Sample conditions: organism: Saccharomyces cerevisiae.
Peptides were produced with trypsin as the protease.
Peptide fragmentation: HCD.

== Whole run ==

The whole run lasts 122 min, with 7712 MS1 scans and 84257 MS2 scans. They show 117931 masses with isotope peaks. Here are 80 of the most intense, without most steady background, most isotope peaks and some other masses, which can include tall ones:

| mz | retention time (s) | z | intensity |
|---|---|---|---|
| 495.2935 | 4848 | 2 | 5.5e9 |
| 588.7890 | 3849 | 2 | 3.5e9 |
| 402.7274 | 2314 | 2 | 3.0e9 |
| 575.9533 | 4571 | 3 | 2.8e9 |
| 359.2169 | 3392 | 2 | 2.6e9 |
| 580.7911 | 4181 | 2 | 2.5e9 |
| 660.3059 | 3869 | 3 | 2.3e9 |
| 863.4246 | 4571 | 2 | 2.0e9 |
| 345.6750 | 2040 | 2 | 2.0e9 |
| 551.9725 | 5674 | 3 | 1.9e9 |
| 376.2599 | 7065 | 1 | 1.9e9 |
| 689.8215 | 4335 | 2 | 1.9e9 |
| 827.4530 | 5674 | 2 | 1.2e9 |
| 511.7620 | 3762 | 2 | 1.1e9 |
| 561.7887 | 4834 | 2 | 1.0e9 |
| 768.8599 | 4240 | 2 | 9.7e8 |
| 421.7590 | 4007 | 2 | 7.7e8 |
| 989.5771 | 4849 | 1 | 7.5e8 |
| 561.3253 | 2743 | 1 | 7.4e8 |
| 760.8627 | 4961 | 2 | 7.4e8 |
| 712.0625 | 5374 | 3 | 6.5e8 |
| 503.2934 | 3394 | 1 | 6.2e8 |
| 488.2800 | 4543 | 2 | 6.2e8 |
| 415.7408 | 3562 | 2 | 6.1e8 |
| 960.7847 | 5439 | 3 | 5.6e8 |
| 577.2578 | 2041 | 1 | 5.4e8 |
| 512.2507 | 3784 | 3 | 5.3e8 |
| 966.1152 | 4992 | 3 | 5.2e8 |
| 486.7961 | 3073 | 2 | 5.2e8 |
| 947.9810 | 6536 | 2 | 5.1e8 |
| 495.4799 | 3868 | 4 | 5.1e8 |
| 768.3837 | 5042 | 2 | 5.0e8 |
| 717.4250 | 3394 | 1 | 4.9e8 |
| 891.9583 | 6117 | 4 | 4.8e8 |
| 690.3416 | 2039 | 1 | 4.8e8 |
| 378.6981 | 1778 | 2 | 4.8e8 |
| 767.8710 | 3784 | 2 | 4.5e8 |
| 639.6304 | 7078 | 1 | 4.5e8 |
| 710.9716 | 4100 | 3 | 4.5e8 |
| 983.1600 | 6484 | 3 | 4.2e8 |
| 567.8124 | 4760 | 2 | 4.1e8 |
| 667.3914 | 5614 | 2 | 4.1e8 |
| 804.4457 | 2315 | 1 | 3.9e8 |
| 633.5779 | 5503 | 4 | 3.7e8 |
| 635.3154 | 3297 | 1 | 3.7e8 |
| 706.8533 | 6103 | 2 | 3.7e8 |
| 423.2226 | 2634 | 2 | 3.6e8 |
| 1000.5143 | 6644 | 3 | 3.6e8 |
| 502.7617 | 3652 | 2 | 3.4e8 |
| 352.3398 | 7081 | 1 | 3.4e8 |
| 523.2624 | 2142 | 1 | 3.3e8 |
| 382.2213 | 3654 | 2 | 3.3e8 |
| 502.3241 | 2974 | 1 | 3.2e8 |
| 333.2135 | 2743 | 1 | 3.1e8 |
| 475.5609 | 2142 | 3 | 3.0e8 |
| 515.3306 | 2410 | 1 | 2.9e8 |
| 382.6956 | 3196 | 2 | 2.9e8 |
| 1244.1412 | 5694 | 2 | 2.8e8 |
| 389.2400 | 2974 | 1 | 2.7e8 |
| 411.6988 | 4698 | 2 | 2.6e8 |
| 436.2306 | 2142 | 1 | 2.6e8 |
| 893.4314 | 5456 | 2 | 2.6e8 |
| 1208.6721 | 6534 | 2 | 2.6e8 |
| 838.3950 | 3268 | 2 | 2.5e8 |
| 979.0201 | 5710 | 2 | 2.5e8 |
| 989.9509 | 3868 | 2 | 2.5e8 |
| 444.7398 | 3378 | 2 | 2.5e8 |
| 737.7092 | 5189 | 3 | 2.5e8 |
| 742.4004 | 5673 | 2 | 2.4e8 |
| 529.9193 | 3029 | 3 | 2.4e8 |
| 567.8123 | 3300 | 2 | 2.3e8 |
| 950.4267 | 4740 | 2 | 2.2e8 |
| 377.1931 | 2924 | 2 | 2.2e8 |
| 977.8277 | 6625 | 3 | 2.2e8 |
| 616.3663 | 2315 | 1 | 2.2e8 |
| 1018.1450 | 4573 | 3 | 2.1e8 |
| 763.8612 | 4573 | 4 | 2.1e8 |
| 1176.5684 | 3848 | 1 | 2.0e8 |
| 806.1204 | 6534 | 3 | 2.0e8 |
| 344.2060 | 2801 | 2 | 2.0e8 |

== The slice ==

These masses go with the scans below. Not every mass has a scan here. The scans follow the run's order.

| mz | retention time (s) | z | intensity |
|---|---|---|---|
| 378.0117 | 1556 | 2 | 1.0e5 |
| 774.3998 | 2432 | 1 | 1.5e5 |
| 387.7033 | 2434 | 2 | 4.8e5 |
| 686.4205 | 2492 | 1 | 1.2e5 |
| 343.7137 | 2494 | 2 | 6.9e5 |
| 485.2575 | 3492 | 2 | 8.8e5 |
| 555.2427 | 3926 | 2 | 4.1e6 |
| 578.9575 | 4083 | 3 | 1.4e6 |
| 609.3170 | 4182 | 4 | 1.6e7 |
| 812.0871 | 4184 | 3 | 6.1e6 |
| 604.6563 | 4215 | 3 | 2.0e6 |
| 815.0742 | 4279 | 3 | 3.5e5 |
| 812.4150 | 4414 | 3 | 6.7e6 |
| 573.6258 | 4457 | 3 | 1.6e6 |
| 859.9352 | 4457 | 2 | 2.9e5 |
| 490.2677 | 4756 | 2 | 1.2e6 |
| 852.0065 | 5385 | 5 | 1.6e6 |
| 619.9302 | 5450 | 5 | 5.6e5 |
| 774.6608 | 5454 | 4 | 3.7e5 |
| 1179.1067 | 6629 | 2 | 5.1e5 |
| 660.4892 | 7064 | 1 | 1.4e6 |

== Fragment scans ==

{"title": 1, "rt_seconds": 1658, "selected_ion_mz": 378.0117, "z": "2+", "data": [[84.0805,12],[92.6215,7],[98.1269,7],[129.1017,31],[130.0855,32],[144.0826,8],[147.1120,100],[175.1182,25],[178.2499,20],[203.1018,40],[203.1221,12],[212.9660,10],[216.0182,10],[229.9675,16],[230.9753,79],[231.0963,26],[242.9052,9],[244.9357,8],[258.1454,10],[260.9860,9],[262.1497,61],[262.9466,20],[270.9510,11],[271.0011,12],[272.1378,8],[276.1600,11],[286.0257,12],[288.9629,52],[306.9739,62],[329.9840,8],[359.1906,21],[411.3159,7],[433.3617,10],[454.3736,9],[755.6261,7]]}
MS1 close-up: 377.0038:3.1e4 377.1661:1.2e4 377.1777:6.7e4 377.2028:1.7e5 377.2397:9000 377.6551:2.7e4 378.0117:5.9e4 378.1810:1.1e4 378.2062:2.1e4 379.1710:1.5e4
Fragment ions: no assignments
Peptide candidates: none found

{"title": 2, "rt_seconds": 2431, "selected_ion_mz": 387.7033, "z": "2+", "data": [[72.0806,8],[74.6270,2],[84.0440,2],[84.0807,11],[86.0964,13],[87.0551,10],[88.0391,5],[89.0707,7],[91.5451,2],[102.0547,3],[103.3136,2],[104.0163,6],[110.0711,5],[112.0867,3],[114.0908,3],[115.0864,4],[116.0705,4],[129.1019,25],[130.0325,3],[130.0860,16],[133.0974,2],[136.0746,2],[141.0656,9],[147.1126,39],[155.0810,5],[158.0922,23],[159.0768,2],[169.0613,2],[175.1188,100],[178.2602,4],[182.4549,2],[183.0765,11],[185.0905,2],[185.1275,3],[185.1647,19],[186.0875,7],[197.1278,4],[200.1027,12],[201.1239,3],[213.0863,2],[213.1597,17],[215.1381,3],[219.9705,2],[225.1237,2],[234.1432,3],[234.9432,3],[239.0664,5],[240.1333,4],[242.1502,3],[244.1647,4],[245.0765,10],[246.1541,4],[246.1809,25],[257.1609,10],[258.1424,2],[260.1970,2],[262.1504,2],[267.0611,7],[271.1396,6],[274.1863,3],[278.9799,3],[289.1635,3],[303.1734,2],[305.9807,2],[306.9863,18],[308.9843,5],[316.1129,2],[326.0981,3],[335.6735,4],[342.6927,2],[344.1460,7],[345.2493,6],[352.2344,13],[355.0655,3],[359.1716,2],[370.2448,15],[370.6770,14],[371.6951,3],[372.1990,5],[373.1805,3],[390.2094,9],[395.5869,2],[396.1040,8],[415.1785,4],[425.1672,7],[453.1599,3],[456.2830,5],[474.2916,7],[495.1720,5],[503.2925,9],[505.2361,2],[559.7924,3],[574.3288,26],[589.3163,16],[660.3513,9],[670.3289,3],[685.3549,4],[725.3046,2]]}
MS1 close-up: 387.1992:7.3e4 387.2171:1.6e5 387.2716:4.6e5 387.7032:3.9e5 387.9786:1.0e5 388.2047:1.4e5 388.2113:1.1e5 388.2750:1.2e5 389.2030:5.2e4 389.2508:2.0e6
Fragment ions: 147.1126 = y1, 246.1809 = y2, 345.2493 = y3, 474.2916 = y4, 589.3163 = y5, 660.3513 = y6, 186.0875 = b2, 129.1019 = y1-H2O, 130.0860 = y1-NH3, 456.2830 = y4-H2O, 169.0613 = b2-NH3, 87.0551 = a1, 158.0922 = a2, 316.1129 = internal ADE, 344.1460 = internal DEV, 415.1785 = internal ADEV, 72.0806 = immonium V, 84.0440 = immonium E-H2O, 84.0807 = immonium K-NH3, 88.0391 = immonium D, 102.0547 = immonium E
Peptide candidates:
1) NADEVVK (confidence 99%)

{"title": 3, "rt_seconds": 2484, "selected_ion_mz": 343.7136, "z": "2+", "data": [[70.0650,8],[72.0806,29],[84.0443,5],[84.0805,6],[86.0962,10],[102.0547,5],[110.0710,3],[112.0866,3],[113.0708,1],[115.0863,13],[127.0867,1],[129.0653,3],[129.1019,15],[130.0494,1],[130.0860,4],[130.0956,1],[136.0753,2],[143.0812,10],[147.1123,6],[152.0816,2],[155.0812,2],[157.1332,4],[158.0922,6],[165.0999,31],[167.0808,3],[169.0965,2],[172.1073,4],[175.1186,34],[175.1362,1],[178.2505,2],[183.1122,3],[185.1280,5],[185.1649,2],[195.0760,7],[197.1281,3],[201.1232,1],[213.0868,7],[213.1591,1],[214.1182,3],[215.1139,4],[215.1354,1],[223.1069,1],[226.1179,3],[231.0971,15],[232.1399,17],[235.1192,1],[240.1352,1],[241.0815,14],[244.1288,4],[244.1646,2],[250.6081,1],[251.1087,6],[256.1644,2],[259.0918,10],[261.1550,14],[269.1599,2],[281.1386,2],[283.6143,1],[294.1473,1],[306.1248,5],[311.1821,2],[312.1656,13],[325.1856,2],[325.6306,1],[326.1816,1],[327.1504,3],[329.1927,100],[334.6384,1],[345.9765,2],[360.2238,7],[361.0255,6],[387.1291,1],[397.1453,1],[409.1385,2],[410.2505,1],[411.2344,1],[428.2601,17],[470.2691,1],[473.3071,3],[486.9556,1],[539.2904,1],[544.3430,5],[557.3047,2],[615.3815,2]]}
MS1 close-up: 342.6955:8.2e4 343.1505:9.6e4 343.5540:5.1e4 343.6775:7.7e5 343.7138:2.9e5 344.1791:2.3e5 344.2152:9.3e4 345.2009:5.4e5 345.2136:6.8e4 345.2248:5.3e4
Fragment ions: 147.1123 = y1, 261.1550 = y2, 360.2238 = y3, 473.3071 = y4, 544.3430 = y5, 615.3815 = y6, 143.0812 = b2, 214.1182 = b3, 129.1019 = y1-H2O, 130.0860 = y1-NH3, 244.1288 = y2-NH3, 115.0863 = a2, 256.1644 = internal AAL, 72.0806 = immonium V, 84.0805 = immonium K-NH3, 86.0962 = immonium L/I
Peptide candidates:
1) AAALVNK (confidence 99%)

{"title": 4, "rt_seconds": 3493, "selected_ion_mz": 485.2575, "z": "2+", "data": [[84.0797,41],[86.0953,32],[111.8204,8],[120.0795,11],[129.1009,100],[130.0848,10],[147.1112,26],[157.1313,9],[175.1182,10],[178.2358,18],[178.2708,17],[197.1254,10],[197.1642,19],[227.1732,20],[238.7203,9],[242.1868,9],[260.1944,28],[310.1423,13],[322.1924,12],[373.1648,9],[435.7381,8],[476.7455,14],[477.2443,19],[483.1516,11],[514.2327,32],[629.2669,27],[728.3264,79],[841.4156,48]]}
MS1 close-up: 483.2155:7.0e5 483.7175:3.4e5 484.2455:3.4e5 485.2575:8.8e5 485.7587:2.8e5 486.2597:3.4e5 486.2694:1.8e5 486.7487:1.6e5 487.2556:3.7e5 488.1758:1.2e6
Fragment ions: 147.1112 = y1, 310.1423 = y2, 514.2327 = y4, 629.2669 = y5, 728.3264 = y6, 841.4156 = y7, 242.1868 = b2, 129.1009 = y1-H2O, 130.0848 = y1-NH3, 476.7455 = precursor-NH3 2+, 483.1516 = internal DGFM[+31.9898], 84.0797 = immonium K-NH3, 86.0953 = immonium L/I, 120.0795 = immonium F
Peptide candidates:
1) KIVDGFM[+31.9898]K (confidence 90%)

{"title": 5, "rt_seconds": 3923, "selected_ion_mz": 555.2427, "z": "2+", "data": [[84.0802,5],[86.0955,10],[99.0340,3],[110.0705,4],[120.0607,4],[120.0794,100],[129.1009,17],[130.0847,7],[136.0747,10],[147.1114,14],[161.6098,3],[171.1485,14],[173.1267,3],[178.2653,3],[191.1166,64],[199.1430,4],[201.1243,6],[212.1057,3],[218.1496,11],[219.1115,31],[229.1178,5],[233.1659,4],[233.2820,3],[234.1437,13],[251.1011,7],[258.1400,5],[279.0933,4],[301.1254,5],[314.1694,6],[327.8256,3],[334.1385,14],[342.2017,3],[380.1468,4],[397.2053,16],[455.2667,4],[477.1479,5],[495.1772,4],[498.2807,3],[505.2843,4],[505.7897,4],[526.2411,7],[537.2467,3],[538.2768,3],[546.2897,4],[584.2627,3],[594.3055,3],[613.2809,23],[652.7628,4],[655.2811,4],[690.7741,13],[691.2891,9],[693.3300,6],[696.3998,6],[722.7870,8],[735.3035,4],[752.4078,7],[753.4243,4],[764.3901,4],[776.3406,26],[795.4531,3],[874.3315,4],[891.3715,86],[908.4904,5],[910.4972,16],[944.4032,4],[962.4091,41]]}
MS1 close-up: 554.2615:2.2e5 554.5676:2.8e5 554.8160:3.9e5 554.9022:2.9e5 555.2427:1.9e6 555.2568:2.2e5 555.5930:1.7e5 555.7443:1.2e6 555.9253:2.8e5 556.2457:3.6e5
Fragment ions: 147.1114 = y1, 234.1437 = y2, 397.2053 = y3, 526.2411 = y4, 613.2809 = y5, 776.3406 = y6, 891.3715 = y7, 962.4091 = y8, 219.1115 = b2, 334.1385 = b3, 129.1009 = y1-H2O, 130.0847 = y1-NH3, 874.3315 = y7-NH3, 944.4032 = y8-H2O, 191.1166 = a2, 251.1011 = internal YS, 84.0802 = immonium K-NH3, 120.0794 = immonium F, 136.0747 = immonium Y
Peptide candidates:
1) FADYSEYSK (confidence 99%)

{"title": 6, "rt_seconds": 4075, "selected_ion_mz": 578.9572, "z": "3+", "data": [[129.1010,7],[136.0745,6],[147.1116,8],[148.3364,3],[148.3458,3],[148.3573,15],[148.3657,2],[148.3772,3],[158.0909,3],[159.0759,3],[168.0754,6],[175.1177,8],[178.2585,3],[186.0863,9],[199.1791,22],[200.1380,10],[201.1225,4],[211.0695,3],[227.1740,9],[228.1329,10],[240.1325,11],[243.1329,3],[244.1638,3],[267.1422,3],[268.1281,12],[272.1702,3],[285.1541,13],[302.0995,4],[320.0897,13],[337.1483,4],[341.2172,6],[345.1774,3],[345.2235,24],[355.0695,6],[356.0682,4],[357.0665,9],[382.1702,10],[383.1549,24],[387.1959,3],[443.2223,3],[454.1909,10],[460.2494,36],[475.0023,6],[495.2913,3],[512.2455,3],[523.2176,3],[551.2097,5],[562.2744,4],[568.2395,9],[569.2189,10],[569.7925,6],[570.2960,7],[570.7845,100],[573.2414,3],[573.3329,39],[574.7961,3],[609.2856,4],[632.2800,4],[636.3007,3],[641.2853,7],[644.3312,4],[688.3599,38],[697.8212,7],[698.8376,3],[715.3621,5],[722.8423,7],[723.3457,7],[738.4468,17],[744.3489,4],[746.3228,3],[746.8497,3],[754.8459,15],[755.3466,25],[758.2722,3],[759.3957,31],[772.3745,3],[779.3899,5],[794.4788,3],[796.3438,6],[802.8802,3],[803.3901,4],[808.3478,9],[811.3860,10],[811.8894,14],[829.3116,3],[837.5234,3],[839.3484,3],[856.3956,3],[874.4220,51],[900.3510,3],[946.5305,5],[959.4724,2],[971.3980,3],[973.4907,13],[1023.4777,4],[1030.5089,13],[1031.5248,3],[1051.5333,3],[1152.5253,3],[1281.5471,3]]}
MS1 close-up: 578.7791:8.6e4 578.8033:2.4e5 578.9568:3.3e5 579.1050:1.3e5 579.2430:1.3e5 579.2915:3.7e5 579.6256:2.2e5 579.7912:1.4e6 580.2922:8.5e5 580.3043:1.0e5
Fragment ions: 147.1116 = y1, 523.2176 = y4, 636.3007 = y5, 808.3478 = y7, 1023.4777 = y9, 512.2455 = y9 2+, 1152.5253 = y10, 1281.5471 = y11, 641.2853 = y11 2+, 697.8212 = y12 2+, 754.8459 = y13 2+, 811.3860 = y14 2+, 227.1740 = b2, 341.2172 = b3, 129.1010 = y1-H2O, 345.1774 = y3-CH4SO, 744.3489 = y7-CH4SO, 959.4724 = y9-CH4SO, 568.2395 = y10-NH3 2+, 609.2856 = y11-CH4SO 2+, 632.2800 = y11-H2O 2+, 722.8423 = y13-CH4SO 2+, 746.3228 = y13-NH3 2+, 779.3899 = y14-CH4SO 2+, 802.8802 = y14-NH3 2+, 199.1791 = a2, 723.3457 = y13-CH4SO 2+ M+1, 755.3466 = y13 2+ M+1, 811.8894 = y14 2+ M+1
Peptide candidates:
1) ILNIEESKGDLNM[+15.9949]DK (confidence 90%)

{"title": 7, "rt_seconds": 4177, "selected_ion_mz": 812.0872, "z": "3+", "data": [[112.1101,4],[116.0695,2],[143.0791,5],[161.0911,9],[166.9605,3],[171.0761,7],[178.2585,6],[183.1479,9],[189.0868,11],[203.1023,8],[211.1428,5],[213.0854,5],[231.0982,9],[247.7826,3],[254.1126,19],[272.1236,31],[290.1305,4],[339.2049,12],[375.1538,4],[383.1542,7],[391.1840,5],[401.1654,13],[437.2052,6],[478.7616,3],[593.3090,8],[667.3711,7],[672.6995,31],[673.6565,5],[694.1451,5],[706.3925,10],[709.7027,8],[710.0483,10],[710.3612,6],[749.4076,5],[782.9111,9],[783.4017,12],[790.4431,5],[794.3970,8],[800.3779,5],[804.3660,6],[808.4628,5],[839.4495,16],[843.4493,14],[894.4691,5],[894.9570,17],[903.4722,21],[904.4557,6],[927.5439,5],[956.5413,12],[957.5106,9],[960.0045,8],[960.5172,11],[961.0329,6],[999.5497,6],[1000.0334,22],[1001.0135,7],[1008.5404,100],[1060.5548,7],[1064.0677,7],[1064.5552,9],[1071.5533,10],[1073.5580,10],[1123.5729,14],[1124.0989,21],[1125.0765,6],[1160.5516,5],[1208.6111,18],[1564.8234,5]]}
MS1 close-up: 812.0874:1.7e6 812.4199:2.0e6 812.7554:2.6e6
Fragment ions: 437.2052 = y4, 593.3090 = y5, 706.3925 = y6, 843.4493 = y7, 956.5413 = y8, 478.7616 = y8 2+, 1071.5533 = y9, 1208.6111 = y10, 1564.8234 = y13, 782.9111 = y13 2+, 839.4495 = y14 2+, 903.4722 = y15 2+, 960.0045 = y16 2+, 1008.5404 = y17 2+, 1123.5729 = y19 2+, 189.0868 = b2, 290.1305 = b3, 894.4691 = y15-H2O 2+, 894.9570 = y15-NH3 2+, 999.5497 = y17-H2O 2+, 1000.0334 = y17-NH3 2+, 1064.0677 = y18-H2O 2+, 1064.5552 = y18-NH3 2+, 171.0761 = b2-H2O, 272.1236 = b3-H2O, 401.1654 = b4-H2O, 161.0911 = a2, 183.1479 = internal PI-CO, 203.1023 = internal TT, 211.1428 = internal PI, 213.0854 = internal TE-H2O, 231.0982 = internal TE, 339.2049 = internal PIQ
Peptide candidates:
1) STTEPIQLNNKHDLHLRPGTY (confidence 99%)

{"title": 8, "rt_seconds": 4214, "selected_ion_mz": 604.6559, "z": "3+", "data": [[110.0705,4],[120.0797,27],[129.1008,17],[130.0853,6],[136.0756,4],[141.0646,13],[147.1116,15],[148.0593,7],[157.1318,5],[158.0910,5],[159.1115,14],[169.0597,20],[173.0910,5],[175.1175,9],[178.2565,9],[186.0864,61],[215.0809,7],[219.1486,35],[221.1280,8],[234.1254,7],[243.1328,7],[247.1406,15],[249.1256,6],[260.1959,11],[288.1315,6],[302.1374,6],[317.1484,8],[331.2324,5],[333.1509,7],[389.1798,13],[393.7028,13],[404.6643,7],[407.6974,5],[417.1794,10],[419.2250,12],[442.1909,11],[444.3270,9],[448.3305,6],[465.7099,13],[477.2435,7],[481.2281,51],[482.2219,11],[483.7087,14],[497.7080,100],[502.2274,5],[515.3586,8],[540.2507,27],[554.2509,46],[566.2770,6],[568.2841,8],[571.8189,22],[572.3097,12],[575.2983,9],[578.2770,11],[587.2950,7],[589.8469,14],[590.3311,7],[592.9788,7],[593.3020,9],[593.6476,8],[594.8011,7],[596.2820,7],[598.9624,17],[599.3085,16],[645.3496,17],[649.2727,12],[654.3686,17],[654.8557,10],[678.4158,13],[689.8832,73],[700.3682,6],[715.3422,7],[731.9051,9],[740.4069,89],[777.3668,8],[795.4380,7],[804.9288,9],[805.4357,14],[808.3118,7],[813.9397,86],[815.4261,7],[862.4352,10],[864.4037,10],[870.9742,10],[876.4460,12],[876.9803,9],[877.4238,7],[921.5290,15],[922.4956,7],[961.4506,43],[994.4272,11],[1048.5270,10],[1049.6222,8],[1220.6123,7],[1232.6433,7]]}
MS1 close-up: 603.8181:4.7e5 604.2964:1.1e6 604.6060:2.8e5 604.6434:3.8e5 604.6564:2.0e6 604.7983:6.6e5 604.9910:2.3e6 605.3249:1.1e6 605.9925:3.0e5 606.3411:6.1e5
Fragment ions: 147.1116 = y1, 260.1959 = y2, 331.2324 = y3, 515.3586 = y5, 678.4158 = y6, 921.5290 = y8, 1049.6222 = y9, 589.8469 = y10 2+, 654.3686 = y11 2+, 689.8832 = y12 2+, 740.4069 = y13 2+, 813.9397 = y14 2+, 870.9742 = y15 2+, 186.0864 = b2, 333.1509 = b3, 129.1008 = y1-H2O, 130.0853 = y1-NH3, 645.3496 = y11-H2O 2+, 731.9051 = y13-NH3 2+, 804.9288 = y14-H2O 2+, 805.4357 = y14-NH3 2+, 862.4352 = y15-NH3 2+, 169.0597 = b2-NH3, 417.1794 = b4-NH3, 158.0910 = a2, 419.2250 = internal YALA, 120.0797 = immonium F, 136.0756 = immonium Y
Peptide candidates:
1) ANFTAEEKDKYALALK (confidence 99%)

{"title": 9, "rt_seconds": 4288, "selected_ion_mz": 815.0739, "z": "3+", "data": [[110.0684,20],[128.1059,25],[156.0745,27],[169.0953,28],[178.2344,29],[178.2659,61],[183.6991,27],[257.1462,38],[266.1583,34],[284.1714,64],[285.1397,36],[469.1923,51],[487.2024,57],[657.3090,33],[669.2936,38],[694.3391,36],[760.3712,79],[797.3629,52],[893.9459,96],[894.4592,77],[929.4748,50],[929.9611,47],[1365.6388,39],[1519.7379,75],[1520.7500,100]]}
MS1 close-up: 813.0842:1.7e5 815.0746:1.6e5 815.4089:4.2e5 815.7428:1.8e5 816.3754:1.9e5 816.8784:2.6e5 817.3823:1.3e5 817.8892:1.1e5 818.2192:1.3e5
Fragment ions: 1519.7379 = y13, 760.3712 = y13 2+, 893.9459 = y16 2+, 929.4748 = y17 2+, 285.1397 = b2, 487.2024 = b4, 657.3090 = b6, 469.1923 = b4-H2O, 128.1059 = a1, 257.1462 = a2, 169.0953 = internal AP, 1520.7500 = y13 M+1
Peptide candidates:
1) [+42.0106]-LEDSVAPAVPTETIKEDSDEKK (confidence 35%)

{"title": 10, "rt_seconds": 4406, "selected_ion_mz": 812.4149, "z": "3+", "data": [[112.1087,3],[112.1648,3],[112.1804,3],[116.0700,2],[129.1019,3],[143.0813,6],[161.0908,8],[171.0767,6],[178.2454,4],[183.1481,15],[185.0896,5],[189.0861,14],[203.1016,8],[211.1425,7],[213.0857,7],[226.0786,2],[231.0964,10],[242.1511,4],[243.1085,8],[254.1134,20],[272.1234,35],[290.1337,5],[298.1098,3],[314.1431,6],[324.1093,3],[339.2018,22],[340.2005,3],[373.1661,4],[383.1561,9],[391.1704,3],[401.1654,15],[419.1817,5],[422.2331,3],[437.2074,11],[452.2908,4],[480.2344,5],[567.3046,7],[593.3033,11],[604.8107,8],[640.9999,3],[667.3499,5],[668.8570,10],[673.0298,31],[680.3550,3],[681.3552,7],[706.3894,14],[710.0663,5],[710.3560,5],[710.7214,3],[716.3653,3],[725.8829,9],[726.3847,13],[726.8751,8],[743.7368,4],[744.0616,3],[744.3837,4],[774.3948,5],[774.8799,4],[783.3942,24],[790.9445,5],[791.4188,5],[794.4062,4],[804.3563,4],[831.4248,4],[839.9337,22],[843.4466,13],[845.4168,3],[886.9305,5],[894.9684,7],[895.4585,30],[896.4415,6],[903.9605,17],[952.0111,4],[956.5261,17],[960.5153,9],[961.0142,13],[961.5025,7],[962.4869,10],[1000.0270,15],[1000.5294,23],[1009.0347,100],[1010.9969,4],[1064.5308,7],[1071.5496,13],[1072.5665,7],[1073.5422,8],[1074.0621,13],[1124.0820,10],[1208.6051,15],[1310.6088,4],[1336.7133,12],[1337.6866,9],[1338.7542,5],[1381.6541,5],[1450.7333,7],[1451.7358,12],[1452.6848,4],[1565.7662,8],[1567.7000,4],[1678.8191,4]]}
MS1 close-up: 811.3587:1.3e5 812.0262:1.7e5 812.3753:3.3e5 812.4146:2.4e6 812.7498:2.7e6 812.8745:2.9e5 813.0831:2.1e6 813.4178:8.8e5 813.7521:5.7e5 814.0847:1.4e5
Compared with scan 7, the neutral mass is about 0.98 Da heavier. The peaks in common include that scan's b3, y4, y5, y6, y7, y8, y9 and y10. Moved by the same mass, divided by the ion's charge: scan 7's y13 2+ to 783.3942, y14 2+ to 839.9337, y15 2+ to 903.9605, y16 2+ to 960.5153, y17 2+ to 1009.0347.
Fragment ions: 437.2074 = y4, 593.3033 = y5, 706.3894 = y6, 843.4466 = y7, 422.2331 = y7 2+, 956.5261 = y8, 1071.5496 = y9, 1208.6051 = y10, 604.8107 = y10 2+, 1336.7133 = y11, 668.8570 = y11 2+, 1450.7333 = y12, 725.8829 = y12 2+, 1565.7662 = y13, 783.3942 = y13 2+, 839.9337 = y14 2+, 903.9605 = y15 2+, 960.5153 = y16 2+, 1009.0347 = y17 2+, 1073.5422 = y18 2+, 1124.0820 = y19 2+, 189.0861 = b2, 290.1337 = b3, 419.1817 = b4, 1000.0270 = b17 2+, 774.3948 = y13-H2O 2+, 774.8799 = y13-NH3 2+, 831.4248 = y14-NH3 2+, 894.9684 = y15-H2O 2+, 895.4585 = y15-NH3 2+, 952.0111 = y16-NH3 2+, 1000.5294 = y17-NH3 2+, 1064.5308 = y18-H2O 2+, 171.0767 = b2-H2O, 272.1234 = b3-H2O, 401.1654 = b4-H2O, 161.0908 = a2, 183.1481 = internal PI-CO, 203.1016 = internal TT, 211.1425 = internal PI, 213.0857 = internal TE-H2O, 231.0964 = internal TE, 242.1511 = internal IQ, 339.2018 = internal PIQ, 681.3552 = internal PIQLN[+0.9840]N, 726.3847 = y12 2+ M+1, 961.0142 = y16 2+ M+1, 1451.7358 = y12 M+1
Peptide candidates:
1) STTEPIQLN[+0.9840]NKHDLHLRPGTY (confidence 75%)
2) STTEPIQLNN[+0.9840]KHDLHLRPGTY (confidence 25%)
Positional isomers that this scan does not fully resolve.

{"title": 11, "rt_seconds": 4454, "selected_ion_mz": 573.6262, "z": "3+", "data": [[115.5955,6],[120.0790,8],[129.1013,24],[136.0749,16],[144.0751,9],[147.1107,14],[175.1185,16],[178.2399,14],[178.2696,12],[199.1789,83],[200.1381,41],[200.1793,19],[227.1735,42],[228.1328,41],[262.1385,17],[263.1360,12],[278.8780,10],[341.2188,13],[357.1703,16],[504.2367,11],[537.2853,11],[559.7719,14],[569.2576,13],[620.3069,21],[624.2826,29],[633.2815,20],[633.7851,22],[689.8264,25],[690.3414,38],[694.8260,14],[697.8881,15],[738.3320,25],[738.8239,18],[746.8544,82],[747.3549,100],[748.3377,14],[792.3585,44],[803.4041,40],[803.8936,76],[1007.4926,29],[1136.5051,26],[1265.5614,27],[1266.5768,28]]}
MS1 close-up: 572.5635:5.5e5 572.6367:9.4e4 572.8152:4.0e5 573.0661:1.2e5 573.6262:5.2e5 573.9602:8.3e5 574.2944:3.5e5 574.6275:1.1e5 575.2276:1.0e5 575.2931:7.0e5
Compared with scan 6, the neutral mass is about 15.99 Da lighter. Recurring here: scan 6's b2, b3 and y1. Moved by the same mass, divided by the ion's charge: that scan's y5 to 620.3069, y7 to 792.3585, y9 to 1007.4926, y9 2+ to 504.2367, y11 to 1265.5614.
Fragment ions: 147.1107 = y1, 262.1385 = y2, 620.3069 = y5, 792.3585 = y7, 1007.4926 = y9, 504.2367 = y9 2+, 1136.5051 = y10, 1265.5614 = y11, 633.2815 = y11 2+, 689.8264 = y12 2+, 746.8544 = y13 2+, 803.4041 = y14 2+, 227.1735 = b2, 341.2188 = b3, 129.1013 = y1-H2O, 559.7719 = y10-H2O 2+, 624.2826 = y11-H2O 2+, 738.3320 = y13-NH3 2+, 199.1789 = a2, 200.1381 = internal LN-CO, 228.1328 = internal LN, 633.7851 = y11 2+ M+1, 747.3549 = y13 2+ M+1
Peptide candidates:
1) ILNIEESKGDLNMDK (confidence 99%)

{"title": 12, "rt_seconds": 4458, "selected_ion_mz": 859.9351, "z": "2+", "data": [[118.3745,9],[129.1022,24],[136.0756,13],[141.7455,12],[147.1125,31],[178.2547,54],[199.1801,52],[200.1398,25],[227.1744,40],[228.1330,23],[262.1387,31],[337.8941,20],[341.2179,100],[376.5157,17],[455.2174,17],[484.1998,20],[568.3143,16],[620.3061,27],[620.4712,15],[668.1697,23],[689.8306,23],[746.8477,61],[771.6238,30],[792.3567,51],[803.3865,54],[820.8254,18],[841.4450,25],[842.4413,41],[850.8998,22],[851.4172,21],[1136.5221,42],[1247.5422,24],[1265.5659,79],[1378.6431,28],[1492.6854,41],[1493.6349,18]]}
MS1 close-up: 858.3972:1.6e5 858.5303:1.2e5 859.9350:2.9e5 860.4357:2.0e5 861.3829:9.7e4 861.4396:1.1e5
The same neutral mass as scan 11, at another charge and at about the same time. Recurring here: scan 11's y2, y5, y7, y10, y11, y12 2+, y13 2+ and y14 2+.
Fragment ions: 147.1125 = y1, 262.1387 = y2, 620.3061 = y5, 792.3567 = y7, 1136.5221 = y10, 1265.5659 = y11, 1378.6431 = y12, 689.8306 = y12 2+, 1492.6854 = y13, 746.8477 = y13 2+, 803.3865 = y14 2+, 227.1744 = b2, 341.2179 = b3, 129.1022 = y1-H2O, 1247.5422 = y11-H2O, 199.1801 = a2, 851.4172 = precursor-NH3 2+, 200.1398 = internal LN-CO, 228.1330 = internal LN
Peptide candidates:
1) ILNIEESKGDLNMDK (confidence 99%)

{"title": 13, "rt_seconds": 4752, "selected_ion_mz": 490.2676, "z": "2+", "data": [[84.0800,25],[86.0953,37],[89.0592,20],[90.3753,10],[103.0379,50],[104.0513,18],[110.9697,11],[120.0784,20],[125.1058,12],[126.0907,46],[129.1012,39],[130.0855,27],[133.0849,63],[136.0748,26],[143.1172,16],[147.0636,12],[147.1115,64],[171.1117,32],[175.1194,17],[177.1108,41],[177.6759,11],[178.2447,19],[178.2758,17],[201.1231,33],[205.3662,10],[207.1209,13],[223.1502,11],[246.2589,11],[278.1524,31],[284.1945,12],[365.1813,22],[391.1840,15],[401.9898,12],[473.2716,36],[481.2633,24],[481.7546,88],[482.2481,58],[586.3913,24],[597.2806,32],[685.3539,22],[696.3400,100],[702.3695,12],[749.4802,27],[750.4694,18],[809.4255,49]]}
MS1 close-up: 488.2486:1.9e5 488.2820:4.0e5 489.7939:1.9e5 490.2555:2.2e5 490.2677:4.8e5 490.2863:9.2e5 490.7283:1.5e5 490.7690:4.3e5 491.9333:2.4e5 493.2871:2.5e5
Fragment ions: 147.1115 = y1, 278.1524 = y2, 482.2481 = y4, 597.2806 = y5, 696.3400 = y6, 809.4255 = y7, 171.1117 = b1, 284.1945 = b2, 702.3695 = b6, 129.1012 = y1-H2O, 130.0855 = y1-NH3, 685.3539 = b6-NH3, 143.1172 = a1, 481.2633 = precursor-H2O 2+, 481.7546 = precursor-NH3 2+, 84.0800 = immonium K-NH3, 86.0953 = immonium L/I, 104.0513 = immonium M, 120.0784 = immonium F
Peptide candidates:
1) [+42.0106]-KIVDGFMK (confidence 90%)

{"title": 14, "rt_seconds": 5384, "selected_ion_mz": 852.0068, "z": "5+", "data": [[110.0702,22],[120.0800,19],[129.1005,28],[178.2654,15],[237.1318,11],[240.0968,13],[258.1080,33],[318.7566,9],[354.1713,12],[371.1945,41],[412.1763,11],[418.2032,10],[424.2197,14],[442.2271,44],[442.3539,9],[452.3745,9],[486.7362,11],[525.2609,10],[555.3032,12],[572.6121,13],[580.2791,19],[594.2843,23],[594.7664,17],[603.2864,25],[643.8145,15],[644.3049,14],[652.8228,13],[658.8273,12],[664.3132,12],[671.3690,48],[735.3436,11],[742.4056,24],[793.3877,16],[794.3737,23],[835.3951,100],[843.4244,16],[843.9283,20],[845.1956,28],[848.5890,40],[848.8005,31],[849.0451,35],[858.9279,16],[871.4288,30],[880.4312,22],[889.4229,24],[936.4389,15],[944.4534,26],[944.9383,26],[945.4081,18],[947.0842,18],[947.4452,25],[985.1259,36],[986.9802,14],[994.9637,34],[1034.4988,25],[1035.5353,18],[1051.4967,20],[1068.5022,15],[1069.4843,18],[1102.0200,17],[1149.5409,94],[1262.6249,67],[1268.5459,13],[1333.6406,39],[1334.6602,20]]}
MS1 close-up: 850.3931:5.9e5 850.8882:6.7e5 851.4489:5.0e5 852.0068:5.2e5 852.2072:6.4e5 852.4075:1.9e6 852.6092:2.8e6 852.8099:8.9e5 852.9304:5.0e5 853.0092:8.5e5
Fragment ions: 835.3951 = y7, 418.2032 = y7 2+, 486.7362 = y8 2+, 658.8273 = y12 2+, 794.3737 = y15 2+, 572.6121 = y16 3+, 944.4534 = y18 2+, 994.9637 = y19 2+, 1051.4967 = y20 2+, 1102.0200 = y21 2+, 793.3877 = b7, 1068.5022 = b9, 603.2864 = b10 2+, 652.8228 = b11 2+, 889.4229 = b16 2+, 412.1763 = b4-H2O, 594.2843 = b10-H2O 2+, 594.7664 = b10-NH3 2+, 643.8145 = b11-H2O 2+, 644.3049 = b11-NH3 2+, 880.4312 = b16-H2O 2+, 1069.4843 = b19-NH3 2+, 848.5890 = precursor-NH3 5+, 110.0702 = immonium H, 120.0800 = immonium F
Peptide candidates:
1) EGKDTYVQFHVLSDTGFETLTGDKAAELSGSHPDYNQAK (confidence 90%)

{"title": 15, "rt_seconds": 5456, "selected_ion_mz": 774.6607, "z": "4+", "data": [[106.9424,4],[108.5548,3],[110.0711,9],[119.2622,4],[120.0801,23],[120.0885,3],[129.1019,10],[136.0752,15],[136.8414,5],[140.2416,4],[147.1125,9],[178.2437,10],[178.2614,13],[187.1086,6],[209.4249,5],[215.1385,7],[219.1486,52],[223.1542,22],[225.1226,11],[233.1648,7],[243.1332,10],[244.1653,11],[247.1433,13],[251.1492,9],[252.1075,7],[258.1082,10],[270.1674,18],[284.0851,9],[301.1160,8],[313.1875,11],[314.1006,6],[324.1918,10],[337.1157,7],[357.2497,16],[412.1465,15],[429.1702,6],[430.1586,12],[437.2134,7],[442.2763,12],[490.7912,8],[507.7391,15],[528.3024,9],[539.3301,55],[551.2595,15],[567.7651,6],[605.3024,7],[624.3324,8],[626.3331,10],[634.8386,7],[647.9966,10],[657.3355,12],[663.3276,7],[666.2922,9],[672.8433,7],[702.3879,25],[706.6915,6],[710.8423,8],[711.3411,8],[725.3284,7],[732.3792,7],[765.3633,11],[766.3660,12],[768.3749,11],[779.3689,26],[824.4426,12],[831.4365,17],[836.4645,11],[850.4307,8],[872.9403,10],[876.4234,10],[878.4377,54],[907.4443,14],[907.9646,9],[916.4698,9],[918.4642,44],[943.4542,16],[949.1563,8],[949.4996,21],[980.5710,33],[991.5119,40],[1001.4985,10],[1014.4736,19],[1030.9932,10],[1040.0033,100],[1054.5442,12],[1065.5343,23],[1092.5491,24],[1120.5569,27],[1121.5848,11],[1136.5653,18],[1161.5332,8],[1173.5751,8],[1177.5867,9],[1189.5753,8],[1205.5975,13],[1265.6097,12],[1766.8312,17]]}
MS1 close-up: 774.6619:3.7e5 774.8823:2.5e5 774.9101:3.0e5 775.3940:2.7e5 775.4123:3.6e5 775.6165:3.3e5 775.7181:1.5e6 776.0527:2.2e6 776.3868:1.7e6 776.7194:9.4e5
Fragment ions: 147.1125 = y1, 357.2497 = y3, 980.5710 = y9, 490.7912 = y9 2+, 706.6915 = y18 3+, 949.1563 = y24 3+, 251.1492 = b2, 626.3331 = b5, 872.9403 = b14 2+, 916.4698 = b15 2+, 129.1019 = y1-H2O, 624.3324 = y11-NH3 2+, 1177.5867 = y20-NH3 2+, 907.4443 = b15-H2O 2+, 907.9646 = b15-NH3 2+, 223.1542 = a2, 110.0711 = immonium H, 120.0801 = immonium F, 136.0752 = immonium Y
Peptide candidates:
1) HIFLDVRPSHHYEISHFPEAVNIPIK (confidence 90%)

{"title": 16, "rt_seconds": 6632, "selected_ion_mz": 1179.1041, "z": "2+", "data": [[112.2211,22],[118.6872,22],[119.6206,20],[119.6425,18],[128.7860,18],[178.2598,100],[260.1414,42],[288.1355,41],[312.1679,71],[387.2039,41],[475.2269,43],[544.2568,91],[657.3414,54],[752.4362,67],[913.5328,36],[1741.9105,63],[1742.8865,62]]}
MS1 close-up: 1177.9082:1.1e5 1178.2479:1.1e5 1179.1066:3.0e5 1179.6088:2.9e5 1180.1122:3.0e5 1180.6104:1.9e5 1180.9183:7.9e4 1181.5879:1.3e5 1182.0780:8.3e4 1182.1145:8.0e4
Fragment ions: 1741.9105 = y16, 288.1355 = b2, 387.2039 = b3, 260.1414 = a2
Peptide candidates:
1) C[+71.0371]LVNDPNIEIVADLSSDILSR (confidence 60%)

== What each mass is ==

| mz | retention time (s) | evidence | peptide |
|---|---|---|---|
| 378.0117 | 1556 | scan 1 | no label |
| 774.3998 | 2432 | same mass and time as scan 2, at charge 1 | NADEVVK |
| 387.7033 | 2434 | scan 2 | NADEVVK |
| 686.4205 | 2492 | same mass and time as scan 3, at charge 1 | AAALVNK |
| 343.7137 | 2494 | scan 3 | AAALVNK |
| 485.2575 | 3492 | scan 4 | KIVDGFM[+31.9898]K |
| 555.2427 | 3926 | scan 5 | FADYSEYSK |
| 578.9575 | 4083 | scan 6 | ILNIEESKGDLNM[+15.9949]DK |
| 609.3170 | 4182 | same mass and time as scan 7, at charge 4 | STTEPIQLNNKHDLHLRPGTY |
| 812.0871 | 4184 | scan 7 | STTEPIQLNNKHDLHLRPGTY |
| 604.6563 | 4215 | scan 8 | ANFTAEEKDKYALALK |
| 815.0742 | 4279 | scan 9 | [+42.0106]-LEDSVAPAVPTETIKEDSDEKK (only a guess) |
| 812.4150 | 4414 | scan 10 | STTEPIQLN[+0.9840]NKHDLHLRPGTY (site uncertain) |
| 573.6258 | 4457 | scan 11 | ILNIEESKGDLNMDK |
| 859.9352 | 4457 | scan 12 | ILNIEESKGDLNMDK |
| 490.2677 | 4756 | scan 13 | [+42.0106]-KIVDGFMK |
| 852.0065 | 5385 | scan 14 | EGKDTYVQFHVLSDTGFETLTGDKAAELSGSHPDYNQAK |
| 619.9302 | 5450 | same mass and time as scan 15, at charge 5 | HIFLDVRPSHHYEISHFPEAVNIPIK |
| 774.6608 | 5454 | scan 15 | HIFLDVRPSHHYEISHFPEAVNIPIK |
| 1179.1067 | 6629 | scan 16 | C[+71.0371]LVNDPNIEIVADLSSDILSR (uncertain) |
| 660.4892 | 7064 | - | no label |